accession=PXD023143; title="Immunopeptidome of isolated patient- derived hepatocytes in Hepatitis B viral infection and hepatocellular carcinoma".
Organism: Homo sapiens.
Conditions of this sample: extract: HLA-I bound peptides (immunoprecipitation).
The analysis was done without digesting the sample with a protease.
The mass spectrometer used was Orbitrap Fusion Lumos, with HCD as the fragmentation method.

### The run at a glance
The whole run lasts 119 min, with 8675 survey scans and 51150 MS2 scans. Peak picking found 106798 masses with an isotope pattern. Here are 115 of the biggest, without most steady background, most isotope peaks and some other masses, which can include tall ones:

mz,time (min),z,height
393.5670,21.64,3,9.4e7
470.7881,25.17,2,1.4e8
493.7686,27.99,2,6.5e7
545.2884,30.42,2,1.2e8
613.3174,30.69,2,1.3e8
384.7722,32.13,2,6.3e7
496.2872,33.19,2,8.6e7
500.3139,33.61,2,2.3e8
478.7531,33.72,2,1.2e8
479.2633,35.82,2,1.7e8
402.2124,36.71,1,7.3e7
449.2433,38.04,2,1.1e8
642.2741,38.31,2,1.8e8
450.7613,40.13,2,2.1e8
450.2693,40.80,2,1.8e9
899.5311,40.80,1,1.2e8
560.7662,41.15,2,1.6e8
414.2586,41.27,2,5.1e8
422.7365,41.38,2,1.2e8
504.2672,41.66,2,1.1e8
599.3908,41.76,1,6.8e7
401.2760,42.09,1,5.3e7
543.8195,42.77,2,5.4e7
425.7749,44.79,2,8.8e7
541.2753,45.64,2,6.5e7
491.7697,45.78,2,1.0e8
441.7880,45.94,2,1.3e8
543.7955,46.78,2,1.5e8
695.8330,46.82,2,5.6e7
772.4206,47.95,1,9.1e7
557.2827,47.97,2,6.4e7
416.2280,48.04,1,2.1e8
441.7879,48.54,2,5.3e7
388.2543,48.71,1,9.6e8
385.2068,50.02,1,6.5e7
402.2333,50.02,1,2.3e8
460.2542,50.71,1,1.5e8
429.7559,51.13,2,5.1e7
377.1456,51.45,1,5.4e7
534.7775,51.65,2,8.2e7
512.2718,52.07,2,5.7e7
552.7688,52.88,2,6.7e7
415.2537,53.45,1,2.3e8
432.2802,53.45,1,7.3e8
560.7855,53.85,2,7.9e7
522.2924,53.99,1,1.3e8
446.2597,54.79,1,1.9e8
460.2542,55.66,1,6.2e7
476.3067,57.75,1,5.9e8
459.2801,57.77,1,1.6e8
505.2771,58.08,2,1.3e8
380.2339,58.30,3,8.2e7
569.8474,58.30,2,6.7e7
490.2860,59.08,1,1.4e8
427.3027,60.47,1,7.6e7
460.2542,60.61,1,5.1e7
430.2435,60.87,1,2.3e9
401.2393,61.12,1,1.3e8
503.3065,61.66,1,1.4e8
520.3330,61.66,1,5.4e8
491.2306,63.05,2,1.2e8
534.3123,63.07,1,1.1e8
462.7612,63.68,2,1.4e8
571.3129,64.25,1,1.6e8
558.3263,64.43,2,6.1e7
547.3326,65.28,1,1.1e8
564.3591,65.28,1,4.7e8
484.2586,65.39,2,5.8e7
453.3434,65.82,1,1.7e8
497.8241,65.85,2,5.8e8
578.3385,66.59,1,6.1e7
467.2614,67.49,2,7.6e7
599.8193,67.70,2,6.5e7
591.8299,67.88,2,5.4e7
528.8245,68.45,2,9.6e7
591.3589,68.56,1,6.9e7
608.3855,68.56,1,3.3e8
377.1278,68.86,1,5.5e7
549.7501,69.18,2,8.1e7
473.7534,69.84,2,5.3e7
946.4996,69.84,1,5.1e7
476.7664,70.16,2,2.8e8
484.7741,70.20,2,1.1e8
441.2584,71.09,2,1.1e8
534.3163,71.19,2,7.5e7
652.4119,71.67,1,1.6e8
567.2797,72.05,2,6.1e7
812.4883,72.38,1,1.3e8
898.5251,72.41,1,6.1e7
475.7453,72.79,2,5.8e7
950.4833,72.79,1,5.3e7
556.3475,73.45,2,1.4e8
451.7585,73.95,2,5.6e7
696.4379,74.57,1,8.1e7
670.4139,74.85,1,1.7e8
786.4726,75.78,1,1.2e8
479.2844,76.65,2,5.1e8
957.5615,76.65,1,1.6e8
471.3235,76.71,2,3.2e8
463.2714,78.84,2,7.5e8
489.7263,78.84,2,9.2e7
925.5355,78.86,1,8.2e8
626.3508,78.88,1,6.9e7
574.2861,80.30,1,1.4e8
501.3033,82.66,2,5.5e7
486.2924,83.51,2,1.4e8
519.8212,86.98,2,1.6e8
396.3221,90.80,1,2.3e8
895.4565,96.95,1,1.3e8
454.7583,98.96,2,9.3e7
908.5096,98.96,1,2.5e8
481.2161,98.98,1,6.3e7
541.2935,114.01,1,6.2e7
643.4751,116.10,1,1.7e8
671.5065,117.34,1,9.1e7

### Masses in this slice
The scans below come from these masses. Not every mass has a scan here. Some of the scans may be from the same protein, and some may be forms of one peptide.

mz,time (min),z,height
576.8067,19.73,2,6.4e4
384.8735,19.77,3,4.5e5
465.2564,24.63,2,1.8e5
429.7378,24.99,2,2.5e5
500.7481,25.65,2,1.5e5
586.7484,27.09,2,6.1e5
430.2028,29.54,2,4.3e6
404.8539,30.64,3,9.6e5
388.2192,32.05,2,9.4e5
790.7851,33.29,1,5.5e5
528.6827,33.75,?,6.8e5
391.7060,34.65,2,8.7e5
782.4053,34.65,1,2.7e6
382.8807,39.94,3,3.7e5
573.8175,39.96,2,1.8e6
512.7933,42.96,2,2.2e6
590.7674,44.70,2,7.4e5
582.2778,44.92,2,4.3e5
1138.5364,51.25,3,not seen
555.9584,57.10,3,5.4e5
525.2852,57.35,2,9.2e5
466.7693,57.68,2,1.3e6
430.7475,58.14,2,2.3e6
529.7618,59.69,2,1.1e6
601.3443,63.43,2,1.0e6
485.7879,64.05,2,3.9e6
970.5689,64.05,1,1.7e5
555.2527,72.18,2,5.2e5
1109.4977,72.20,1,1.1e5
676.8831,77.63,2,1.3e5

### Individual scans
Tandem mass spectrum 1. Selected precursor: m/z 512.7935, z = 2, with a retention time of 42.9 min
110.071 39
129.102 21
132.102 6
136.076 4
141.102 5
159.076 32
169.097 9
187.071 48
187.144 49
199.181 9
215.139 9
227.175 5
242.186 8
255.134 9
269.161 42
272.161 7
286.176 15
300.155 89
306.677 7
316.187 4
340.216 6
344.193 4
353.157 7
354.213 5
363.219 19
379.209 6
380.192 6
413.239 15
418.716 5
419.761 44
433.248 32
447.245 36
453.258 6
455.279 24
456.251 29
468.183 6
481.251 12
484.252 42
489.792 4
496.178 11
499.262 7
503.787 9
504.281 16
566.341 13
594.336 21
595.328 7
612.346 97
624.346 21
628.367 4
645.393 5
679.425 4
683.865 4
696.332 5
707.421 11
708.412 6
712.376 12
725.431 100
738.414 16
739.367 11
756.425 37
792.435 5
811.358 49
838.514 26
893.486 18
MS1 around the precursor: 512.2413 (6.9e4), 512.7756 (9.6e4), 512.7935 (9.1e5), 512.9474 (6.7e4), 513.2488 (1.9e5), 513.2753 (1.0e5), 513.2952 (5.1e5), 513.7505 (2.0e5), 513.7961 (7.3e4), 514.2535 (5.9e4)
Explained peaks: 132.102 = y1 +I | 269.161 = y2 +H | 484.252 = y4 +SQ | 612.346 = y5 +K | 306.677 = y5^2+ | 725.431 = y6 +L | 363.219 = y6^2+ | 838.514 = y7 +L | 419.761 = y7^2+ | 455.279 = y8^2+ +A | 187.071 = b2 +DA | 300.155 = b3 +L | 413.239 = b4 +L | 628.367 = b6 +KS | 756.425 = b7 +Q | 893.486 = b8 +H | 447.245 = b8^2+ | 379.209 = y3-18 | 380.192 = y3-17 | 594.336 = y5-18 | 707.421 = y6-18 | 354.213 = y6-18^2+ | 738.414 = b7-18 | 159.076 = a2 | 272.161 = a3 | 503.787 = p-18^2+ | 504.281 = p-17^2+ | 199.181 = LL-28 internal | 227.175 = LL internal | 242.186 = LK internal | 344.193 = KSQ internal | 353.157 = SQH internal | 481.251 = KSQH internal | 110.071 = H immonium
Possible sequences:
1) DALLKSQHI (99%)
From: Short-chain dehydrogenase/reductase 3 (DHRS3, O75911)

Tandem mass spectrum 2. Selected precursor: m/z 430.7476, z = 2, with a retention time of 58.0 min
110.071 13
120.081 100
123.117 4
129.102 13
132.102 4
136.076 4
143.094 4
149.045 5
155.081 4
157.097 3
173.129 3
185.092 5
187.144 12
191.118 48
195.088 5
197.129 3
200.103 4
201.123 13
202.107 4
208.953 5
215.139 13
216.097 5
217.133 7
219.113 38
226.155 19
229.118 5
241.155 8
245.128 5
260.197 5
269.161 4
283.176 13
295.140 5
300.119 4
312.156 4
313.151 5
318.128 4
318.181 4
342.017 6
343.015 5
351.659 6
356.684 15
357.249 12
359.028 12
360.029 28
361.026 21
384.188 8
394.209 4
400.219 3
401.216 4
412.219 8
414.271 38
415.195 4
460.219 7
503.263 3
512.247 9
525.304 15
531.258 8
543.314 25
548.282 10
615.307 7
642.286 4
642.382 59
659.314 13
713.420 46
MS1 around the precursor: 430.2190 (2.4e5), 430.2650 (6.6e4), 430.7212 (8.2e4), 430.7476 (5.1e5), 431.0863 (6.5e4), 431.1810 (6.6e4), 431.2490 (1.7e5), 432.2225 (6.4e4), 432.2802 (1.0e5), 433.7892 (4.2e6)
Explained peaks: 132.102 = y1 +L | 260.197 = y2 +K | 357.249 = y3 +P | 414.271 = y4 +G | 543.314 = y5 +E | 642.382 = y6 +V | 713.420 = y7 +A | 219.113 = b2 +FA | 318.181 = b3 +V | 525.304 = y5-18 | 356.684 = b7-17^2+ | 191.118 = a2 | 155.081 = GP internal | 201.123 = VE-28 internal | 226.155 = PK internal | 229.118 = VE internal | 283.176 = GPK internal | 412.219 = EGPK internal | 120.081 = F immonium
Possible sequences:
1) FAVEGPKL (99%)
From: Albumin (ALB, P02769, Bos taurus), a common contaminant

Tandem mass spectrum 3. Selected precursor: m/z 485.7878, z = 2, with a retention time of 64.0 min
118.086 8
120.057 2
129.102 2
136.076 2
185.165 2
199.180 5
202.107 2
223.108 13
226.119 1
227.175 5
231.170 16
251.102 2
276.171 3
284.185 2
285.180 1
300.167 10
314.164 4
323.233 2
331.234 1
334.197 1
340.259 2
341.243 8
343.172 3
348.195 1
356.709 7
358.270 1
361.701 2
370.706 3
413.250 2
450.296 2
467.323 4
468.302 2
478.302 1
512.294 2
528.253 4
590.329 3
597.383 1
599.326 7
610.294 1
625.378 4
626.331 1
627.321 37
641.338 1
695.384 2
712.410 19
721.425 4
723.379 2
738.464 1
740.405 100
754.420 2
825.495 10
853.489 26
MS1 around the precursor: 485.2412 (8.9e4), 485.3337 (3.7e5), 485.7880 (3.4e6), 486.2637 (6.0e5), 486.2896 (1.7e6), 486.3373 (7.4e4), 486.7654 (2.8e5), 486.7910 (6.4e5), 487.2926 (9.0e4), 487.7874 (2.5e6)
Explained peaks: 118.086 = y1 +V | 231.170 = y2 +L | 343.172 = b3 +DAR | 528.253 = b5 +QG | 627.321 = b6 +V | 314.164 = b6^2+ | 740.405 = b7 +L | 370.706 = b7^2+ | 853.489 = b8 +L | 610.294 = b6-17 | 723.379 = b7-17 | 361.701 = b7-18^2+ | 599.326 = a6 | 712.410 = a7 | 825.495 = a8 | 199.180 = LL-28 internal | 227.175 = LL internal
Possible sequences:
1) DARQGVLLV (99%)
From: Solute carrier family 23 member 2 (SLC23A2, Q9UGH3)

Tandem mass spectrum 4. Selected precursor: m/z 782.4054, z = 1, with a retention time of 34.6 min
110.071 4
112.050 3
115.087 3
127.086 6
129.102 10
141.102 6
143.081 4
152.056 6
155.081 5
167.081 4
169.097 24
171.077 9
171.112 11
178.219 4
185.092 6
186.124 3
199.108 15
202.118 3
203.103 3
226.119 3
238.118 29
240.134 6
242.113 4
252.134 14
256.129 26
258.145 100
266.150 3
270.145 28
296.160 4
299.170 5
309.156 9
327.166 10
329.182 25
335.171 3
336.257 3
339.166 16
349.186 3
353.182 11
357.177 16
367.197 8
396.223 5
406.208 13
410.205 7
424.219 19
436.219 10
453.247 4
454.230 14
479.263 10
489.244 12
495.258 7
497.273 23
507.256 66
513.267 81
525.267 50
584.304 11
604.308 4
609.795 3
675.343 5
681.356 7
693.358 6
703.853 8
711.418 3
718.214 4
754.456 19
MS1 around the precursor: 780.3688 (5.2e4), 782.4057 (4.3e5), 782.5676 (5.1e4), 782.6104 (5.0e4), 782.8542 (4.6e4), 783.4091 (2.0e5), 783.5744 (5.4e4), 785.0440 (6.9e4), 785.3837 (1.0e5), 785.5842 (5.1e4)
Explained peaks: 258.145 = y3 +PAA | 329.182 = y4 +A | 513.267 = y6 +PS | 584.304 = y7 +A | 681.356 = y8 +P | 199.108 = b2 +TP | 270.145 = b3 +A | 367.197 = b4 +P | 454.230 = b5 +S | 525.267 = b6 +A | 693.358 = b8 +PA | 143.081 = y2-18 | 240.134 = y3-18 | 495.258 = y6-18 | 349.186 = b4-18 | 436.219 = b5-18 | 507.256 = b6-18 | 604.308 = b7-18 | 675.343 = b8-18 | 171.112 = a2 | 497.273 = a6 | 141.102 = PA-28 internal | 167.081 = PS-18 internal | 169.097 = PA internal | 185.092 = PS internal | 238.118 = APS-18 internal | 256.129 = APS internal | 266.150 = PAP internal | 327.166 = APSA internal | 353.182 = PAPS internal | 424.219 = PAPSA internal
Possible sequences:
1) TPAPSAPAA (99%)
From: Proteasomal ubiquitin receptor ADRM1 (ADRM1, Q16186)

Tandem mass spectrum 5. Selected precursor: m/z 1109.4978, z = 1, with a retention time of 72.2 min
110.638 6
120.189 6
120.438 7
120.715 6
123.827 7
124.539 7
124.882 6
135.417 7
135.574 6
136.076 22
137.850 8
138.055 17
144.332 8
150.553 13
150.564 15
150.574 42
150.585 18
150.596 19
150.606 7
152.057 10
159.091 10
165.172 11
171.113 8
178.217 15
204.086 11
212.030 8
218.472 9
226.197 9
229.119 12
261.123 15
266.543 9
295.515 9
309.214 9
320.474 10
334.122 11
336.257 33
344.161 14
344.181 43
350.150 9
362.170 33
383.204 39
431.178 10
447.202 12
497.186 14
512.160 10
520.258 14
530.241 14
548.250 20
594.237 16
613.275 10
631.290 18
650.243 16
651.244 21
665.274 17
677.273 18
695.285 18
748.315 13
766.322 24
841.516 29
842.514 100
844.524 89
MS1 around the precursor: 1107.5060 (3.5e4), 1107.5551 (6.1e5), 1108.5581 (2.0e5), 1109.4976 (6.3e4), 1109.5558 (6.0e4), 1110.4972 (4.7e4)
Explained peaks: 344.181 = y3 +PEV | 362.170 = b3 +TPY | 548.250 = b4 +W | 695.285 = b5 +M[+15.9949] | 766.322 = b6 +A | 229.119 = y2-18 | 530.241 = b4-18 | 631.290 = b5-64 | 677.273 = b5-18 | 748.315 = b6-18 | 171.113 = a2 | 520.258 = a4 | 447.202 = PYW internal | 497.186 = YWM[+15.9949] internal | 594.237 = PYWM[+15.9949] internal | 665.274 = PYWM[+15.9949]A internal | 136.076 = Y immonium | 159.091 = W immonium
Possible sequences:
1) TPYWM[+15.9949]APEV (99%)
From: Serine/threonine-protein kinase PAK 1 (PAK1, Q13153) (or a close relative)

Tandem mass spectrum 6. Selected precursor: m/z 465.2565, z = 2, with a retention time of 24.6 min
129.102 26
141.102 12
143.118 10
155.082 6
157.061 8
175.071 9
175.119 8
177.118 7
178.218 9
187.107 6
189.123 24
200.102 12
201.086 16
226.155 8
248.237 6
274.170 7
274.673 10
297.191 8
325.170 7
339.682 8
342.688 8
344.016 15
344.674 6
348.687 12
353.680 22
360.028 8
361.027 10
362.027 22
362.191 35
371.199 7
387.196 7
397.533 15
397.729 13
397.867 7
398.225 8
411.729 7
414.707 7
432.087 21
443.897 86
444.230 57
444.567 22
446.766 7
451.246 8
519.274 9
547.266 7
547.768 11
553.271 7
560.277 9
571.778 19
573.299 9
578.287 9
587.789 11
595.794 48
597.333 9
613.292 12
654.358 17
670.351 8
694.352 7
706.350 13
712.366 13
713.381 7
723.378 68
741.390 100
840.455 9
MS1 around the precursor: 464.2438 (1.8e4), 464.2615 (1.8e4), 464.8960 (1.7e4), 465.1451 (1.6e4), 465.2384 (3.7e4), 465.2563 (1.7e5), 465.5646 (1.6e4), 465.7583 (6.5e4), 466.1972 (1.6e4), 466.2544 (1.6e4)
Explained peaks: 189.123 = y2 +VA | 297.191 = b3 +APK | 597.333 = b6 +SVN | 654.358 = b7 +G | 741.390 = b8 +S | 371.199 = b8^2+ | 840.455 = b9 +V | 723.378 = b8-18 | 362.191 = b8-18^2+ | 411.729 = b9-18^2+ | 141.102 = a2
Possible sequences:
1) APKSVNGSVA (85%)
2) none of these (15%)
From: A-kinase anchor protein 17A (AKAP17A, Q02040)

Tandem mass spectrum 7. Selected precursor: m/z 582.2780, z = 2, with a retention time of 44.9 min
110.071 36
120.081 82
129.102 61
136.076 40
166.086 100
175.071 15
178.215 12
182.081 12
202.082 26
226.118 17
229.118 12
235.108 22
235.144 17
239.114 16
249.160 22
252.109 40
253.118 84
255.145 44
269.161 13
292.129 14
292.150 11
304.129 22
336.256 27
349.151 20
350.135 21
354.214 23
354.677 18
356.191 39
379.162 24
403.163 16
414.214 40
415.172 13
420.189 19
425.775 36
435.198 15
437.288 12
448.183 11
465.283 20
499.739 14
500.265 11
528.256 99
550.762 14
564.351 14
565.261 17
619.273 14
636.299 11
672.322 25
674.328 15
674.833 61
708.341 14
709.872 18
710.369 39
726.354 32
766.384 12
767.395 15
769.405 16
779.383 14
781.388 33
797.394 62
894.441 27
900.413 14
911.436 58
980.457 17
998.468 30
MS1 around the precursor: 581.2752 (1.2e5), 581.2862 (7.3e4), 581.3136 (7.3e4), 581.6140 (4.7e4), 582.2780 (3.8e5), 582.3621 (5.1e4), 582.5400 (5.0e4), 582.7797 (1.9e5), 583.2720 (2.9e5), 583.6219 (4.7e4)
Explained peaks: 166.086 = y1 +F | 253.118 = y2 +S | 636.299 = y6 | 414.214 = b3 +IYH | 528.256 = b4 +N | 726.354 = b6 +PT | 797.394 = b7 +A | 911.436 = b8 +N | 998.468 = b9 +S | 499.739 = b9^2+ | 235.108 = y2-18 | 349.151 = y3-18 | 350.135 = y3-17 | 420.189 = y4-18 | 619.273 = y6-17 | 435.198 = y8-18^2+ | 708.341 = b6-18 | 354.677 = b6-18^2+ | 779.383 = b7-18 | 980.457 = b9-18 | 249.160 = a2 | 500.265 = a4 | 202.082 = NS internal | 252.109 = HN internal | 415.172 = YHN internal | 110.071 = H immonium | 120.081 = F immonium | 136.076 = Y immonium
Possible sequences:
1) IYHNPTANSF (99%)
From: Vasodilator-stimulated phosphoprotein (VASP, P50552)

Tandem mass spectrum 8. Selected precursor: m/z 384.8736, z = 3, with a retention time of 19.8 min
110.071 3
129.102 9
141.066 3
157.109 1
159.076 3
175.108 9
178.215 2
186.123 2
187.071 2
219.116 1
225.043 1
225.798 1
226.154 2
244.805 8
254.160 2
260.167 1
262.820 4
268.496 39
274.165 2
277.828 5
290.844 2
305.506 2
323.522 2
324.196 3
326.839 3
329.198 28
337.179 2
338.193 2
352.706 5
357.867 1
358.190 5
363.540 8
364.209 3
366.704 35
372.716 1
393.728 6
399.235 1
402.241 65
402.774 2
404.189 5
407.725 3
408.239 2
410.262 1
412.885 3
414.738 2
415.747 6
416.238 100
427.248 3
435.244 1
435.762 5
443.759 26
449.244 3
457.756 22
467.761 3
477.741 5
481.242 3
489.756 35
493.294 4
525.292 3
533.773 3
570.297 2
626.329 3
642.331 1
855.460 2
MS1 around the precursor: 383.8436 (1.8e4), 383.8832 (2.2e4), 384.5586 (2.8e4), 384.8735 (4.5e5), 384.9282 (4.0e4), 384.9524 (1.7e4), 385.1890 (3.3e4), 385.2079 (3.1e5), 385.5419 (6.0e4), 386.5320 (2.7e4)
Explained peaks: 175.108 = y2 +VG | 254.160 = b2 +RP | 410.262 = b3 +R | 274.165 = b4^2+ +H | 338.193 = b5^2+ +Q | 366.704 = b6^2+ +G | 416.238 = b7^2+ +V | 489.756 = b8^2+ +M[+15.9949] | 358.190 = b6-17^2+ | 407.725 = b7-17^2+ | 481.242 = b8-17^2+ | 363.540 = p-64^3+ | 110.071 = H immonium
Possible sequences:
1) RPRHQGVM[+15.9949]VG (99%)
From: Actin, cytoplasmic 1 (ACTB, P60709) (or a close relative)

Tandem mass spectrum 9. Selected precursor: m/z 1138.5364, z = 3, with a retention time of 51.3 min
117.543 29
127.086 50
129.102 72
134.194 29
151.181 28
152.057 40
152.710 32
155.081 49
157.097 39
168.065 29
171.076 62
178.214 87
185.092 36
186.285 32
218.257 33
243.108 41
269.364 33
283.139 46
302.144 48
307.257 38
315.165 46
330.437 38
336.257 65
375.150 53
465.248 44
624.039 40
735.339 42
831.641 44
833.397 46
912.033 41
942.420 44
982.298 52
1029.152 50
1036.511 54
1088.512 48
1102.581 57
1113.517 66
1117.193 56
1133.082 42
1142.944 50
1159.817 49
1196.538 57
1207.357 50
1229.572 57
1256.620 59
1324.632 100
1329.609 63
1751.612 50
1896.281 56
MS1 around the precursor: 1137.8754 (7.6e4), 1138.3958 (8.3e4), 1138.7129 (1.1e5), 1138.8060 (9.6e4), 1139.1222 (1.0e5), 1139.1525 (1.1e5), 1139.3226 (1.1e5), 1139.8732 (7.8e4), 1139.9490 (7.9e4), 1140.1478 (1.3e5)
Explained peaks: no assignments
Possible sequences: no peptide assigned

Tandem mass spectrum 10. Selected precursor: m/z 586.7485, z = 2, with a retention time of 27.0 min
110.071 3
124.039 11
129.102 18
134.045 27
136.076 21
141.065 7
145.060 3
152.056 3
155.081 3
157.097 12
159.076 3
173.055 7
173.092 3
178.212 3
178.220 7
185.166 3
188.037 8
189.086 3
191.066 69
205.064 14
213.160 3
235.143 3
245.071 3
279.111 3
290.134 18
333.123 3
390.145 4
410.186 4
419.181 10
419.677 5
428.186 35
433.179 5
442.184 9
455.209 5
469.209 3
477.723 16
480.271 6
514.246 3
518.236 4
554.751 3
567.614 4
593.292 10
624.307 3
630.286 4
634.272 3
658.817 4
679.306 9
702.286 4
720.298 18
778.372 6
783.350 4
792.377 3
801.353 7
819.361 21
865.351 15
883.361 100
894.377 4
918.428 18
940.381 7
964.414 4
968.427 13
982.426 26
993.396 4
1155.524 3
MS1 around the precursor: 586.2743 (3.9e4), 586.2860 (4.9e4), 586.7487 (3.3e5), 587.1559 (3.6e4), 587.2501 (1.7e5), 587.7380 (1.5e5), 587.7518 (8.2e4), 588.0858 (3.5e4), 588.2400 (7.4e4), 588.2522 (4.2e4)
Explained peaks: 134.045 = y1 +D | 191.066 = y2 +G | 290.134 = y3 +V | 783.350 = y7 | 968.427 = y9 +GQ | 205.064 = b2 +GM[+15.9949] | 390.145 = b4 +GQ | 518.236 = b5 +K | 720.298 = b7 +DS | 883.361 = b8 +Y | 442.184 = b8^2+ | 982.426 = b9 +V | 173.055 = y2-18 | 894.377 = y8-17 | 141.065 = b2-64 | 702.286 = b7-18 | 819.361 = b8-64 | 865.351 = b8-18 | 433.179 = b8-18^2+ | 918.428 = b9-64 | 964.414 = b9-18 | 554.751 = p-64^2+ | 129.102 = VG-28 internal | 157.097 = VG internal | 333.123 = M[+15.9949]GQ internal | 136.076 = Y immonium
Possible sequences:
1) GM[+15.9949]GQKDSYVGD (99%)
From: Actin, cytoplasmic 1 (ACTB, P60709) (or a close relative)

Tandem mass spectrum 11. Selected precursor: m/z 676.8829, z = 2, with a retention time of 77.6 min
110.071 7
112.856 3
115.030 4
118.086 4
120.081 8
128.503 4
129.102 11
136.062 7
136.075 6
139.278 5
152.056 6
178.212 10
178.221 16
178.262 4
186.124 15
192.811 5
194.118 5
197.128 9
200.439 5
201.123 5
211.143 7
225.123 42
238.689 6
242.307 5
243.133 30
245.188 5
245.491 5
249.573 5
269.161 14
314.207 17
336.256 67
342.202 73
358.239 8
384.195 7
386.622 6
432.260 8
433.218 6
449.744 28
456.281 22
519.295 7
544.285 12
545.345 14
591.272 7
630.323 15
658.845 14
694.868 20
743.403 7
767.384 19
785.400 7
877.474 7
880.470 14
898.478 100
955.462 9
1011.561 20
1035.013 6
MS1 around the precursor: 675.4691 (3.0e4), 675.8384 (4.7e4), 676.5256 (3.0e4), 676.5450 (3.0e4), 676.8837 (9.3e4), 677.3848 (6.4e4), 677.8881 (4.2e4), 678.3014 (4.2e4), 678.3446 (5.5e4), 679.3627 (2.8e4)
Explained peaks: 269.161 = y2 +HI | 544.285 = y4 +FQ | 898.478 = y7 +PEK | 449.744 = y7^2+ | 1011.561 = y8 +I | 243.133 = b2 +[+42.0106]-SL | 342.202 = b3 +V | 880.470 = y7-18 | 225.123 = b2-18 | 314.207 = a3 | 211.143 = IP internal | 630.323 = PEKFQ internal | 767.384 = PEKFQH internal | 110.071 = H immonium | 120.081 = F immonium
Possible sequences:
1) [+42.0106]-SLVIPEKFQHI (95%)
From: Small ribosomal subunit protein uS13 (RPS18, P62269)

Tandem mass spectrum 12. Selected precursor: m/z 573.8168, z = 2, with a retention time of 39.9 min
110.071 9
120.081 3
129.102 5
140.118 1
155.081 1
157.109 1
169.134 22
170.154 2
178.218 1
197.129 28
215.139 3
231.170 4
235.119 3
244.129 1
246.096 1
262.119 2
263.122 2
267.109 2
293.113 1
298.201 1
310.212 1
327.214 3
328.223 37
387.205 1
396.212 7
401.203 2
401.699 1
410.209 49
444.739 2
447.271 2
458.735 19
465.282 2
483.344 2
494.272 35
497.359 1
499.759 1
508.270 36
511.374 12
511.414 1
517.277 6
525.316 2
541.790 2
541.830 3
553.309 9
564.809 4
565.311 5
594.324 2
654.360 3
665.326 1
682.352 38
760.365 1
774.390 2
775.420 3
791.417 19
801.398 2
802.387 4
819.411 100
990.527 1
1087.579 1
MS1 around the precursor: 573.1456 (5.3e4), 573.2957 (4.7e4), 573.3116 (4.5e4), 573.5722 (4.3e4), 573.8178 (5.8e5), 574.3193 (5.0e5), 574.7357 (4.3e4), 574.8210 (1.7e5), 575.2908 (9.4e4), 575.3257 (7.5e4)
Explained peaks: 231.170 = y2 +VL | 328.223 = y3 +P | 465.282 = y4 +H | 594.324 = y5 +E | 990.527 = y9 | 327.214 = b3 +RVA | 553.309 = b5 +PE | 682.352 = b6 +E | 819.411 = b7 +H | 410.209 = b7^2+ | 458.735 = b8^2+ +P | 508.270 = b9^2+ +V | 310.212 = y3-18 | 447.271 = y4-18 | 665.326 = b6-17 | 801.398 = b7-18 | 802.387 = b7-17 | 401.203 = b7-18^2+ | 401.699 = b7-17^2+ | 499.759 = b9-17^2+ | 525.316 = a5 | 654.360 = a6 | 791.417 = a7 | 564.809 = p-18^2+ | 169.134 = PV-28 internal | 197.129 = PV internal | 235.119 = HP internal | 267.109 = EH internal | 110.071 = H immonium | 565.311 = p-18^2+ isotope
Possible sequences:
1) RVAPEEHPVL (99%)
From: Actin, cytoplasmic 1 (ACTB, P60709) (or a close relative)

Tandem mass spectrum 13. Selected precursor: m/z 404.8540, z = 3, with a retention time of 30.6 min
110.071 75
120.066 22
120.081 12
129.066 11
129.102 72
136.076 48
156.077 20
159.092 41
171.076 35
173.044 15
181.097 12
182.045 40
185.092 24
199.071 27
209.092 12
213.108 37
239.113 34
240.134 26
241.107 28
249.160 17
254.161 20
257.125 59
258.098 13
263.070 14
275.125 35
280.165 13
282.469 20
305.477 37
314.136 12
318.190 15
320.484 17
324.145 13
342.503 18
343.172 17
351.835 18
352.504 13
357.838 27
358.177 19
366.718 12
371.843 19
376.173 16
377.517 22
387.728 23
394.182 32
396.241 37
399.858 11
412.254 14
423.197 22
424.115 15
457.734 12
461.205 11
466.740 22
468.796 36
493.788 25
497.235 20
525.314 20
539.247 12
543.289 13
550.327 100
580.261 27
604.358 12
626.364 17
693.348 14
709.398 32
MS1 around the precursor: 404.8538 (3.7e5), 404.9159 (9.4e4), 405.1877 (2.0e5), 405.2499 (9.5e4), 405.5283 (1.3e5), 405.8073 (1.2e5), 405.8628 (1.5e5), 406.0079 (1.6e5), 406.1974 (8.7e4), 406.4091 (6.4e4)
Explained peaks: 120.066 = y1 +T | 257.125 = y2 +H | 129.066 = y2^2+ | 394.182 = y3 +H | 580.261 = y4 +W | 693.348 = y5 +I | 263.070 = b2 +DM[+15.9949] | 239.113 = y2-18 | 376.173 = y3-18 | 466.740 = y7-18^2+ | 199.071 = b2-64 | 461.205 = WHH internal | 110.071 = H immonium | 159.092 = W immonium
Possible sequences:
1) DM[+15.9949]EKIWHHT (99%)
From: Actin, cytoplasmic 1 (ACTB, P60709) (or a close relative)

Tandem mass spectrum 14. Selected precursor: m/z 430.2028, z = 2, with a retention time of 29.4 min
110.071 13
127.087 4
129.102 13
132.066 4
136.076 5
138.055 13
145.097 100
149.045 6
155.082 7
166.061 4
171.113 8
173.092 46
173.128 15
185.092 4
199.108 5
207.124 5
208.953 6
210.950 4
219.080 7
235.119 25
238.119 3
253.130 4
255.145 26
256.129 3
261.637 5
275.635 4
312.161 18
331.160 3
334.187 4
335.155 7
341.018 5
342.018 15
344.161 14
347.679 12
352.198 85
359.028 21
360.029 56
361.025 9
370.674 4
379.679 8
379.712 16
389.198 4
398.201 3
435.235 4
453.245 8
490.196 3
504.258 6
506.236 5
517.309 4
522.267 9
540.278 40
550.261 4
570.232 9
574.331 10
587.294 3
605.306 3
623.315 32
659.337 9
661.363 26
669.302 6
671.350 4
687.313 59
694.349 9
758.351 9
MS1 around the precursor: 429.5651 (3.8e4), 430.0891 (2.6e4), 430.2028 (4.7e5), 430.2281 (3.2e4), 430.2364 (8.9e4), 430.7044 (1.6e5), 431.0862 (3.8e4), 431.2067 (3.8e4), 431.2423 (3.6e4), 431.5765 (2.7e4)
Explained peaks: 255.145 = y2 +HV | 352.198 = y3 +P | 453.245 = y4 +T | 540.278 = y5 +S | 687.313 = y6 +M[+15.9949] | 344.161 = y6^2+ | 758.351 = y7 +A | 379.679 = y7^2+ | 173.092 = b2 +TA | 334.187 = y3-18 | 435.235 = y4-18 | 522.267 = y5-18 | 261.637 = y5-18^2+ | 623.315 = y6-64 | 669.302 = y6-18 | 312.161 = y6-64^2+ | 335.155 = y6-18^2+ | 694.349 = y7-64 | 347.679 = y7-64^2+ | 370.674 = y7-18^2+ | 155.082 = b2-18 | 256.129 = b3-64 | 490.196 = b5-18 | 145.097 = a2 | 398.201 = p-64^2+ | 171.113 = TP-28 internal | 199.108 = TP internal | 207.124 = PH-28 internal | 219.080 = AM[+15.9949] internal | 235.119 = PH internal | 110.071 = H immonium
Possible sequences:
1) TAM[+15.9949]STPHV (99%)
From: Moesin (MSN, P26038)

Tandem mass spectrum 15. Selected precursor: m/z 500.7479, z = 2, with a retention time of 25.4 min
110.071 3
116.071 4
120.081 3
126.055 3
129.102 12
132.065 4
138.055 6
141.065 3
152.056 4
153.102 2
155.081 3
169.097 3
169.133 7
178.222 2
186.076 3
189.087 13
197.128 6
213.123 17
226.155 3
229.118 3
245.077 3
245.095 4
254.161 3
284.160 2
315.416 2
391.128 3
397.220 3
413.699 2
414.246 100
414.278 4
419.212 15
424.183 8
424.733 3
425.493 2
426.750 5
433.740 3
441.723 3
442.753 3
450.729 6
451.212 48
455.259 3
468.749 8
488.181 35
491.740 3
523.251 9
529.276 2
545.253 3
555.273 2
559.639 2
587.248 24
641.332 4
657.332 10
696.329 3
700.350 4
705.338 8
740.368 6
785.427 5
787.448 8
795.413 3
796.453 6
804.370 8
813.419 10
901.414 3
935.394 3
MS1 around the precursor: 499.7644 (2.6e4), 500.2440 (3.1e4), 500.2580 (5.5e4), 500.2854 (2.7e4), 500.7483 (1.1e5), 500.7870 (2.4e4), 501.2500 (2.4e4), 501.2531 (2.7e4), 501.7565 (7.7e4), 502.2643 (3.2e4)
Explained peaks: 414.246 = y4 | 529.276 = y5 +D | 657.332 = y6 +Q | 804.370 = y7 +M[+15.9949] | 901.414 = y8 +P | 451.212 = y8^2+ | 197.128 = b2 +VP | 587.248 = b5 +M[+15.9949]QD | 397.220 = y4-17 | 740.368 = y7-64 | 419.212 = y8-64^2+ | 523.251 = b5-64 | 169.133 = a2 | 468.749 = p-64^2+ | 491.740 = p-18^2+ | 245.095 = PM[+15.9949] internal | 254.161 = PR internal | 391.128 = M[+15.9949]QD internal | 488.181 = PM[+15.9949]QD internal
Possible sequences:
1) VPM[+15.9949]QDPRAA (99%)
From: Cleavage stimulation factor subunit 2 (CSTF2, P33240)

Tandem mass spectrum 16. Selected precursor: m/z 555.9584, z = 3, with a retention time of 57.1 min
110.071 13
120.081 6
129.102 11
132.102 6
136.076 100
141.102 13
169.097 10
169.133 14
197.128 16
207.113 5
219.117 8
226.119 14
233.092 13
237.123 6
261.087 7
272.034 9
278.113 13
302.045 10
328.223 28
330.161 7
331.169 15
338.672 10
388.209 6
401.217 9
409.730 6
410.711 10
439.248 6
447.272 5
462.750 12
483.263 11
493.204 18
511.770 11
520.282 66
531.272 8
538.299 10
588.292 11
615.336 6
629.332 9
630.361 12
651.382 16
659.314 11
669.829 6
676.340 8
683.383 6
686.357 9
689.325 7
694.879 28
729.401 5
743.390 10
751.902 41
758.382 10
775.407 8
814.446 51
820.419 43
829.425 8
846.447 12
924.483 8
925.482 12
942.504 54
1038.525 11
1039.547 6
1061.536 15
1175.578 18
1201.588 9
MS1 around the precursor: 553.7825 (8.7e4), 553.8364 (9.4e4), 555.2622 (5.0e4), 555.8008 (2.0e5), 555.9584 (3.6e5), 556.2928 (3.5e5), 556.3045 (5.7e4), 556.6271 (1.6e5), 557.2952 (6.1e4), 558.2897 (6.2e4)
Relative to scan 12, this peptide measures about 519.23 Da heavier. Recurring here: that scan's y3. Moved by the same mass, divided by the ion's charge: scan 12's b3 to 846.447 (b7 here), b6 to 1201.588 (b10 here), b7^2+ to 669.829 (b11^2+ here).
Explained peaks: 132.102 = y1 +L | 328.223 = y3 +PV | 820.419 = y7 | 410.711 = y7^2+ | 630.361 = y11^2+ | 694.879 = y12^2+ +E | 751.902 = y13^2+ +N | 278.113 = b2 +YN | 676.340 = b5 +ELR | 338.672 = b5^2+ | 775.407 = b6 +V | 388.209 = b6^2+ | 846.447 = b7 +A | 1201.588 = b10 +PEE | 669.829 = b11^2+ +H | 447.272 = y4-18 | 743.390 = y13-17^2+ | 261.087 = b2-17 | 659.314 = b5-17 | 330.161 = b5-17^2+ | 758.382 = b6-17 | 829.425 = b7-17 | 925.482 = b8-18 | 141.102 = AP-28 internal | 169.097 = AP internal | 169.133 = PV-28 internal | 197.128 = PV internal | 493.204 = PEEH internal | 689.325 = PEEHPV internal | 110.071 = H immonium | 136.076 = Y immonium
Possible sequences:
1) YNELRVAPEEHPVL (99%)
From: Actin, cytoplasmic 1 (ACTB, P60709) (or a close relative)

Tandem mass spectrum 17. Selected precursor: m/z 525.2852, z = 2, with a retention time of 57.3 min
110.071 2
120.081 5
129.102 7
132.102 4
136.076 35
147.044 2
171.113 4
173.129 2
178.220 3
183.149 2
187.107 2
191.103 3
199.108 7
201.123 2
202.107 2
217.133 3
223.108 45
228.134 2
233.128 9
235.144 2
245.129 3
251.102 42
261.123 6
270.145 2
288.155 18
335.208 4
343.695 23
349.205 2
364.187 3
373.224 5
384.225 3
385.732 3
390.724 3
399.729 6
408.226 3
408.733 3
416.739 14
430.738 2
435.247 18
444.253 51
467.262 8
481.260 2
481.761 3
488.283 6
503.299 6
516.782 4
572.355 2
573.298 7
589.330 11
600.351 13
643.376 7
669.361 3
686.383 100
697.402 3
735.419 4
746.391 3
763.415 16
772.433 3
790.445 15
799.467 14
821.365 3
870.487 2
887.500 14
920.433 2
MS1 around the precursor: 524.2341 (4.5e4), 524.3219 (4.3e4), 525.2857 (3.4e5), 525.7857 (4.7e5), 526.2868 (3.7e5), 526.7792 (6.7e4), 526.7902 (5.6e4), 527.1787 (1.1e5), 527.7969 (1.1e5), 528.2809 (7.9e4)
Explained peaks: 132.102 = y1 +L | 488.283 = y4 +AER | 589.330 = y5 +T | 686.383 = y6 +P | 343.695 = y6^2+ | 799.467 = y7 +L | 251.102 = b2 +SY | 364.187 = b3 +L | 669.361 = y6-17 | 223.108 = a2 | 171.113 = PT-28 internal | 199.108 = PT internal | 270.145 = PTA internal | 136.076 = Y immonium
Possible sequences:
1) SYLPTAERL (99%)
From: Synaptotagmin-12 (SYT12, Q8IV01)

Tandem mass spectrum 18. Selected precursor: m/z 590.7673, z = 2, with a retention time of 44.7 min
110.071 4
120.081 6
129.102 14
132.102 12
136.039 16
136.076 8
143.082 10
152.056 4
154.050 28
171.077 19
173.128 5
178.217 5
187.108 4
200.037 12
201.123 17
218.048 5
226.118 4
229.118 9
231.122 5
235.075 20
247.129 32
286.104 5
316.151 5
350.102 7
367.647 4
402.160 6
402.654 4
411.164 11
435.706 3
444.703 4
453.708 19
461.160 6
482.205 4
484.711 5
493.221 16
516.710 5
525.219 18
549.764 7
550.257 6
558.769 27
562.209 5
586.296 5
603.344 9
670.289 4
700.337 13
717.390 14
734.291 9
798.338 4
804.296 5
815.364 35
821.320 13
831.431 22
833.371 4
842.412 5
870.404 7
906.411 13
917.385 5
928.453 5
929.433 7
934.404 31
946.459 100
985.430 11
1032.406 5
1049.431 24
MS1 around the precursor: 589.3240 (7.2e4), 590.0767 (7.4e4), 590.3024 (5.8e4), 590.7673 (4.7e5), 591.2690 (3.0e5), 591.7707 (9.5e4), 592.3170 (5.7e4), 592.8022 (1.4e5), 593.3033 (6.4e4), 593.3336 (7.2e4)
Explained peaks: 132.102 = y1 +L | 247.129 = y2 +D | 603.344 = y5 +RSL | 717.390 = y6 +N | 831.431 = y7 +N | 946.459 = y8 +D | 235.075 = b2 +SM[+15.9949] | 350.102 = b3 +D | 734.291 = b6 +NNR | 367.647 = b6^2+ | 821.320 = b7 +S | 411.164 = b7^2+ | 934.404 = b8 +L | 1049.431 = b9 +D | 525.219 = b9^2+ | 229.118 = y2-18 | 928.453 = y8-18 | 929.433 = y8-17 | 171.077 = b2-64 | 286.104 = b3-64 | 670.289 = b6-64 | 804.296 = b7-17 | 402.160 = b7-18^2+ | 402.654 = b7-17^2+ | 870.404 = b8-64 | 917.385 = b8-17 | 985.430 = b9-64 | 1032.406 = b9-17 | 516.710 = b9-17^2+ | 906.411 = a8 | 558.769 = p-64^2+ | 173.128 = SL-28 internal | 201.123 = SL internal | 316.151 = SLD internal
Possible sequences:
1) SM[+15.9949]DNNRSLDL (98%)
From: Keratin, type II cytoskeletal 1 (KRT1, P04264) (or a close relative), a common contaminant

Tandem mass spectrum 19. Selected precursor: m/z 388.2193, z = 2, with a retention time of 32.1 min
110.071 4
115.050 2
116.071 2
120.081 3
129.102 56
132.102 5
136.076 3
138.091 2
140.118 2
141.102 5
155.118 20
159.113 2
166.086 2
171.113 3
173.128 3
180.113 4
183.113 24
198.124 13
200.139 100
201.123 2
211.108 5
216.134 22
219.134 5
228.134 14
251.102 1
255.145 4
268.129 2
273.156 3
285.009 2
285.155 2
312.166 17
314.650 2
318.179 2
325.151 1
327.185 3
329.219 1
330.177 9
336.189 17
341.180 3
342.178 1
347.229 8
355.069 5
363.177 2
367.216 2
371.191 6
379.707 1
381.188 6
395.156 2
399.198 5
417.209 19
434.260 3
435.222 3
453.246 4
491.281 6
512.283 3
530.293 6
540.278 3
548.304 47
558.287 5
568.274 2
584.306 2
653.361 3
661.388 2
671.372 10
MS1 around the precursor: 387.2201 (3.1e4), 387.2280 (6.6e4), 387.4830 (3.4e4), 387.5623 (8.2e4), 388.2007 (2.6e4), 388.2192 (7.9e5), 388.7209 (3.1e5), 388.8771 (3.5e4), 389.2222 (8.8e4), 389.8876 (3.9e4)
Explained peaks: 132.102 = y1 +I | 219.134 = y2 +S | 347.229 = y3 +K | 434.260 = y4 +S | 491.281 = y5 +G | 548.304 = y6 +G | 661.388 = y7 +L | 228.134 = b2 +NL | 285.155 = b3 +G | 342.178 = b4 +G | 201.123 = y2-18 | 329.219 = y3-18 | 530.293 = y6-18 | 211.108 = b2-17 | 268.129 = b3-17 | 325.151 = b4-17 | 540.278 = b6-17 | 200.139 = a2 | 379.707 = p-17^2+ | 115.050 = GG internal | 171.113 = LG internal | 198.124 = SK-18 internal | 216.134 = SK internal | 255.145 = GSK-18 internal | 273.156 = GSK internal | 330.177 = GGSK internal
Possible sequences:
1) NLGGSKSI (99%)
From: Keratin, type II cytoskeletal 1 (KRT1, P04264) (or a close relative), a common contaminant

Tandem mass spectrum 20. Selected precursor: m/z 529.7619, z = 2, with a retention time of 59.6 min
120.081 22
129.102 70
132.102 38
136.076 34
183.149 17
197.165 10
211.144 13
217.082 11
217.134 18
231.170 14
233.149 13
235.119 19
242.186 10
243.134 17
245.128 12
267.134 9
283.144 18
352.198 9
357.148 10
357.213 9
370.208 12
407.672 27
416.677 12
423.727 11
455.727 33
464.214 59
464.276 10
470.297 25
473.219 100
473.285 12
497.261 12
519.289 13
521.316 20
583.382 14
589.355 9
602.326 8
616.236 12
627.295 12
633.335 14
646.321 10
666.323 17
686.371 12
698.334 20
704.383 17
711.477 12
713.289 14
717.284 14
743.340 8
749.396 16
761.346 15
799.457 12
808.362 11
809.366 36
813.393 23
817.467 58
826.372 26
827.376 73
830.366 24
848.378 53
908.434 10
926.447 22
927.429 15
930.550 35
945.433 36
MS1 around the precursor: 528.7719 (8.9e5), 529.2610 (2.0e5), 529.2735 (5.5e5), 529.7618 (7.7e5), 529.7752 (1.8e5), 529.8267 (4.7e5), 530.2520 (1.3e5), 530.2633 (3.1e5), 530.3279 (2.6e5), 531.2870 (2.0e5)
Explained peaks: 132.102 = y1 +I | 233.149 = y2 +T | 370.208 = y3 +H | 646.321 = y5 +FE | 761.346 = y6 +D | 848.378 = y7 +S | 945.433 = y8 +P | 473.219 = y8^2+ | 211.144 = b2 +LP | 826.372 = b7 | 927.429 = b8 +T | 464.214 = b8^2+ | 352.198 = y3-18 | 743.340 = y6-18 | 830.366 = y7-18 | 808.362 = b7-18 | 183.149 = a2 | 713.289 = PSDFEH internal | 120.081 = F immonium
Possible sequences:
1) LPSDFEHTI (99%)
From: Serine/threonine-protein kinase PAK 1 (PAK1, Q13153) (or a close relative)

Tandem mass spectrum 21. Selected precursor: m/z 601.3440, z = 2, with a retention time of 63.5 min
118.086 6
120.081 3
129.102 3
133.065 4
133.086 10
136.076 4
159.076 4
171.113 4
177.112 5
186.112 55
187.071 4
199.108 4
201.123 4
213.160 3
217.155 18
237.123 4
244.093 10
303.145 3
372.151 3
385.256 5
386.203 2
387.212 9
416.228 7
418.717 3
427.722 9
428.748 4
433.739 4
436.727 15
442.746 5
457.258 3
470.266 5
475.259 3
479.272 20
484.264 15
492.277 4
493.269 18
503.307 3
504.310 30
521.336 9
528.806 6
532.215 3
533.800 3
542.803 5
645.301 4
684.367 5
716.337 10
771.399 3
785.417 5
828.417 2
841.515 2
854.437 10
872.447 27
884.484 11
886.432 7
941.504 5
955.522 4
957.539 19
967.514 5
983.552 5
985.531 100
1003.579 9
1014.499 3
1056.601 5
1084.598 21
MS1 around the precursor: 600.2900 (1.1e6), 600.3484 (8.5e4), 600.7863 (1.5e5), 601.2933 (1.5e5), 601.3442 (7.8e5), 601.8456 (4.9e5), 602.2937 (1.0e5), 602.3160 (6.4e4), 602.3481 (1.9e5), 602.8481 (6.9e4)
Explained peaks: 118.086 = y1 +V | 217.155 = y2 +V | 1003.579 = y9 | 199.108 = b2 +TP | 684.367 = b6 | 785.417 = b7 +T | 872.447 = b8 +S | 436.727 = b8^2+ | 985.531 = b9 +L | 493.269 = b9^2+ | 1084.598 = b10 +V | 542.803 = b10^2+ | 854.437 = b8-18 | 427.722 = b8-18^2+ | 967.514 = b9-18 | 484.264 = b9-18^2+ | 533.800 = b10-18^2+ | 171.113 = a2 | 957.539 = a9 | 1056.601 = a10 | 201.123 = SL internal | 213.160 = LV internal
Possible sequences:
1) TPSERITSLVV (99%)
From: Vacuolar protein sorting-associated protein 18 homolog (VPS18, Q9P253)

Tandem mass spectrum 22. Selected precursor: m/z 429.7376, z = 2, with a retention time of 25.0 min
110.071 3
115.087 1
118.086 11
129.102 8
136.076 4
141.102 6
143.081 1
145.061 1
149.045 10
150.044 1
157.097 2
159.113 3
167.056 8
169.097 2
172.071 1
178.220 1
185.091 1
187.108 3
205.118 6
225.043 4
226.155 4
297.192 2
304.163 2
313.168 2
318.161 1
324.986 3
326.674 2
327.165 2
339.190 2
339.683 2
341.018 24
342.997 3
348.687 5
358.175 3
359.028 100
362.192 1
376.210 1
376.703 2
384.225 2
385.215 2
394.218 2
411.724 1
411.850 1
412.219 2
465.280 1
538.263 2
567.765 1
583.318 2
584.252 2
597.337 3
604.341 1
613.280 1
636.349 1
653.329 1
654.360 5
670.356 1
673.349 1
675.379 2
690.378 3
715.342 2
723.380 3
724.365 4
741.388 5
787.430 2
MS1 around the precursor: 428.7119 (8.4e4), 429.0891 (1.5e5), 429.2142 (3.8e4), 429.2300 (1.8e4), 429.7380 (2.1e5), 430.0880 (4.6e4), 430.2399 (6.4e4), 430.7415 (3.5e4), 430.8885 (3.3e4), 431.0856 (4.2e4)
Relative to scan 6, the neutral mass is about 71.04 Da lighter. The peaks in common include scan 6's b3, b6, b7 and b8. Shifted by that mass: scan 6's y2 to 118.086 (y1 here).
Explained peaks: 118.086 = y1 +V | 205.118 = y2 +S | 690.378 = y7 | 787.430 = y8 +P | 394.218 = y8^2+ | 169.097 = b2 +AP | 297.192 = b3 +K | 384.225 = b4 +S | 597.337 = b6 +VN | 654.360 = b7 +G | 741.388 = b8 +S | 187.108 = y2-18 | 358.175 = y4-18 | 673.349 = y7-17 | 385.215 = y8-18^2+ | 465.280 = b5-18 | 636.349 = b7-18 | 723.380 = b8-18 | 724.365 = b8-17 | 362.192 = b8-18^2+ | 141.102 = a2 | 583.318 = PKSVNG internal
Possible sequences:
1) APKSVNGSV (99%)
From: A-kinase anchor protein 17A (AKAP17A, Q02040)

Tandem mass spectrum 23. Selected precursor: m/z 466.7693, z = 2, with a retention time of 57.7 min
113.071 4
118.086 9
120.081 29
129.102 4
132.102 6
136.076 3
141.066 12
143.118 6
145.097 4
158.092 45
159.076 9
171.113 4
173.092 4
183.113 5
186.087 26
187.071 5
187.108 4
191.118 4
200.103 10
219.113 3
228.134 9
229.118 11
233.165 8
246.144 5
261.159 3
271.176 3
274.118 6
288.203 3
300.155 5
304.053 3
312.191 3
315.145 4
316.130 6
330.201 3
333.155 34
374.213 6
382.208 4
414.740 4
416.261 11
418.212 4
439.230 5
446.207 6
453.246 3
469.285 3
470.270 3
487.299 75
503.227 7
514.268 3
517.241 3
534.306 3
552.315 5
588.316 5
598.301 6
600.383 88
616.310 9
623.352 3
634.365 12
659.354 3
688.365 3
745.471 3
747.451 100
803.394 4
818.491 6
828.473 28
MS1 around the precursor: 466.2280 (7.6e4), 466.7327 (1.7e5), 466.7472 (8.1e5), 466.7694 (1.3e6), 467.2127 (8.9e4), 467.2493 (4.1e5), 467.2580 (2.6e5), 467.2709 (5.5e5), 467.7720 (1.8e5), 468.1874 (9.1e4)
Explained peaks: 132.102 = y1 +I | 288.203 = y2 +R | 416.261 = y3 +Q | 487.299 = y4 +A | 600.383 = y5 +L | 747.451 = y6 +F | 818.491 = y7 +A | 186.087 = b2 +NA | 333.155 = b3 +F | 271.176 = y2-17 | 469.285 = y4-18 | 470.270 = y4-17 | 315.145 = b3-18 | 316.130 = b3-17 | 158.092 = a2 | 191.118 = AF-28 internal | 200.103 = AQ internal | 219.113 = AF internal | 233.165 = FL-28 internal | 261.159 = FL internal | 120.081 = F immonium
Possible sequences:
1) NAFLAQRI (99%)
From: UDP-glucose 6-dehydrogenase (UGDH, O60701)

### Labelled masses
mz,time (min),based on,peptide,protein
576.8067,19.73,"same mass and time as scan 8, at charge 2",RPRHQGVM[+15.9949]VG,ACTB (or a close relative)
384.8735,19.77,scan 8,RPRHQGVM[+15.9949]VG,ACTB (or a close relative)
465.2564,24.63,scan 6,APKSVNGSVA,AKAP17A
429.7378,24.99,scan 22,APKSVNGSV,AKAP17A
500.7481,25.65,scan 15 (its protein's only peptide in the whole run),VPM[+15.9949]QDPRAA,CSTF2 (rests on one peptide)
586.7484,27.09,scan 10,GM[+15.9949]GQKDSYVGD,ACTB (or a close relative)
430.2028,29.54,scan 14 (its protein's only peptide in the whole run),TAM[+15.9949]STPHV,MSN (rests on one peptide)
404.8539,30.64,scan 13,DM[+15.9949]EKIWHHT,ACTB (or a close relative)
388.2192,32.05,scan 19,NLGGSKSI,"KRT1 (or a close relative), a contaminant"
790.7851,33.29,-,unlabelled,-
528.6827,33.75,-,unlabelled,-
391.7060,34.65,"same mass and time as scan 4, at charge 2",TPAPSAPAA,ADRM1
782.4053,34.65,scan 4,TPAPSAPAA,ADRM1
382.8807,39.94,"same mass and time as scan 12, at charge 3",RVAPEEHPVL,ACTB (or a close relative)
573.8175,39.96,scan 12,RVAPEEHPVL,ACTB (or a close relative)
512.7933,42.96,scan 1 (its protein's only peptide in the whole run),DALLKSQHI,DHRS3 (rests on one peptide)
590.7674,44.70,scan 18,SM[+15.9949]DNNRSLDL,"KRT1 (or a close relative), a contaminant"
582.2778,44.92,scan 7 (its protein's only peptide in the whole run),IYHNPTANSF,VASP (rests on one peptide)
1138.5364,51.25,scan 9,unlabelled,-
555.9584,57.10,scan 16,YNELRVAPEEHPVL,ACTB (or a close relative)
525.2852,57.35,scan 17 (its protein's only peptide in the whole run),SYLPTAERL,SYT12 (rests on one peptide)
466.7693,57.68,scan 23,NAFLAQRI,UGDH
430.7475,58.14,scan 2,FAVEGPKL,"ALB of Bos taurus, a contaminant"
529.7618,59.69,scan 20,LPSDFEHTI,PAK1 (or a close relative)
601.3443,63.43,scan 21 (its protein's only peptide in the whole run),TPSERITSLVV,VPS18 (rests on one peptide)
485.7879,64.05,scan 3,DARQGVLLV,SLC23A2
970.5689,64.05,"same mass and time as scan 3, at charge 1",DARQGVLLV,SLC23A2
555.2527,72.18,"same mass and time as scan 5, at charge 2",TPYWM[+15.9949]APEV,PAK1 (or a close relative)
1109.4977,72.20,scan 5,TPYWM[+15.9949]APEV,PAK1 (or a close relative)
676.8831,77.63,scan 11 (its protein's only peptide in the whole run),[+42.0106]-SLVIPEKFQHI,RPS18 (rests on one peptide)

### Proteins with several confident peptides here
- Scans 5 and 20: 2 peptides of Serine/threonine-protein kinase PAK 1 (PAK1, Q13153). These scans cover residues 77-85 and 427-435 of its 545 residues. Each could also come from a close relative.
- Scans 6 and 22: 2 peptides of A-kinase anchor protein 17A (AKAP17A, Q02040). These scans cover residues 508-517 of its 695 residues.
- Scans 8, 10, 12, 13 and 16: 5 peptides of Actin, cytoplasmic 1 (ACTB, P60709). These scans cover residues 37-56, 81-89 and 91-104 of its 375 residues. Each could also come from a close relative.
- Scans 18 and 19: 2 peptides of Keratin, type II cytoskeletal 1 (KRT1, P04264), a common contaminant. These scans cover residues 69-76 and 338-347 of its 644 residues. 1 of the peptides could also come from a close relative.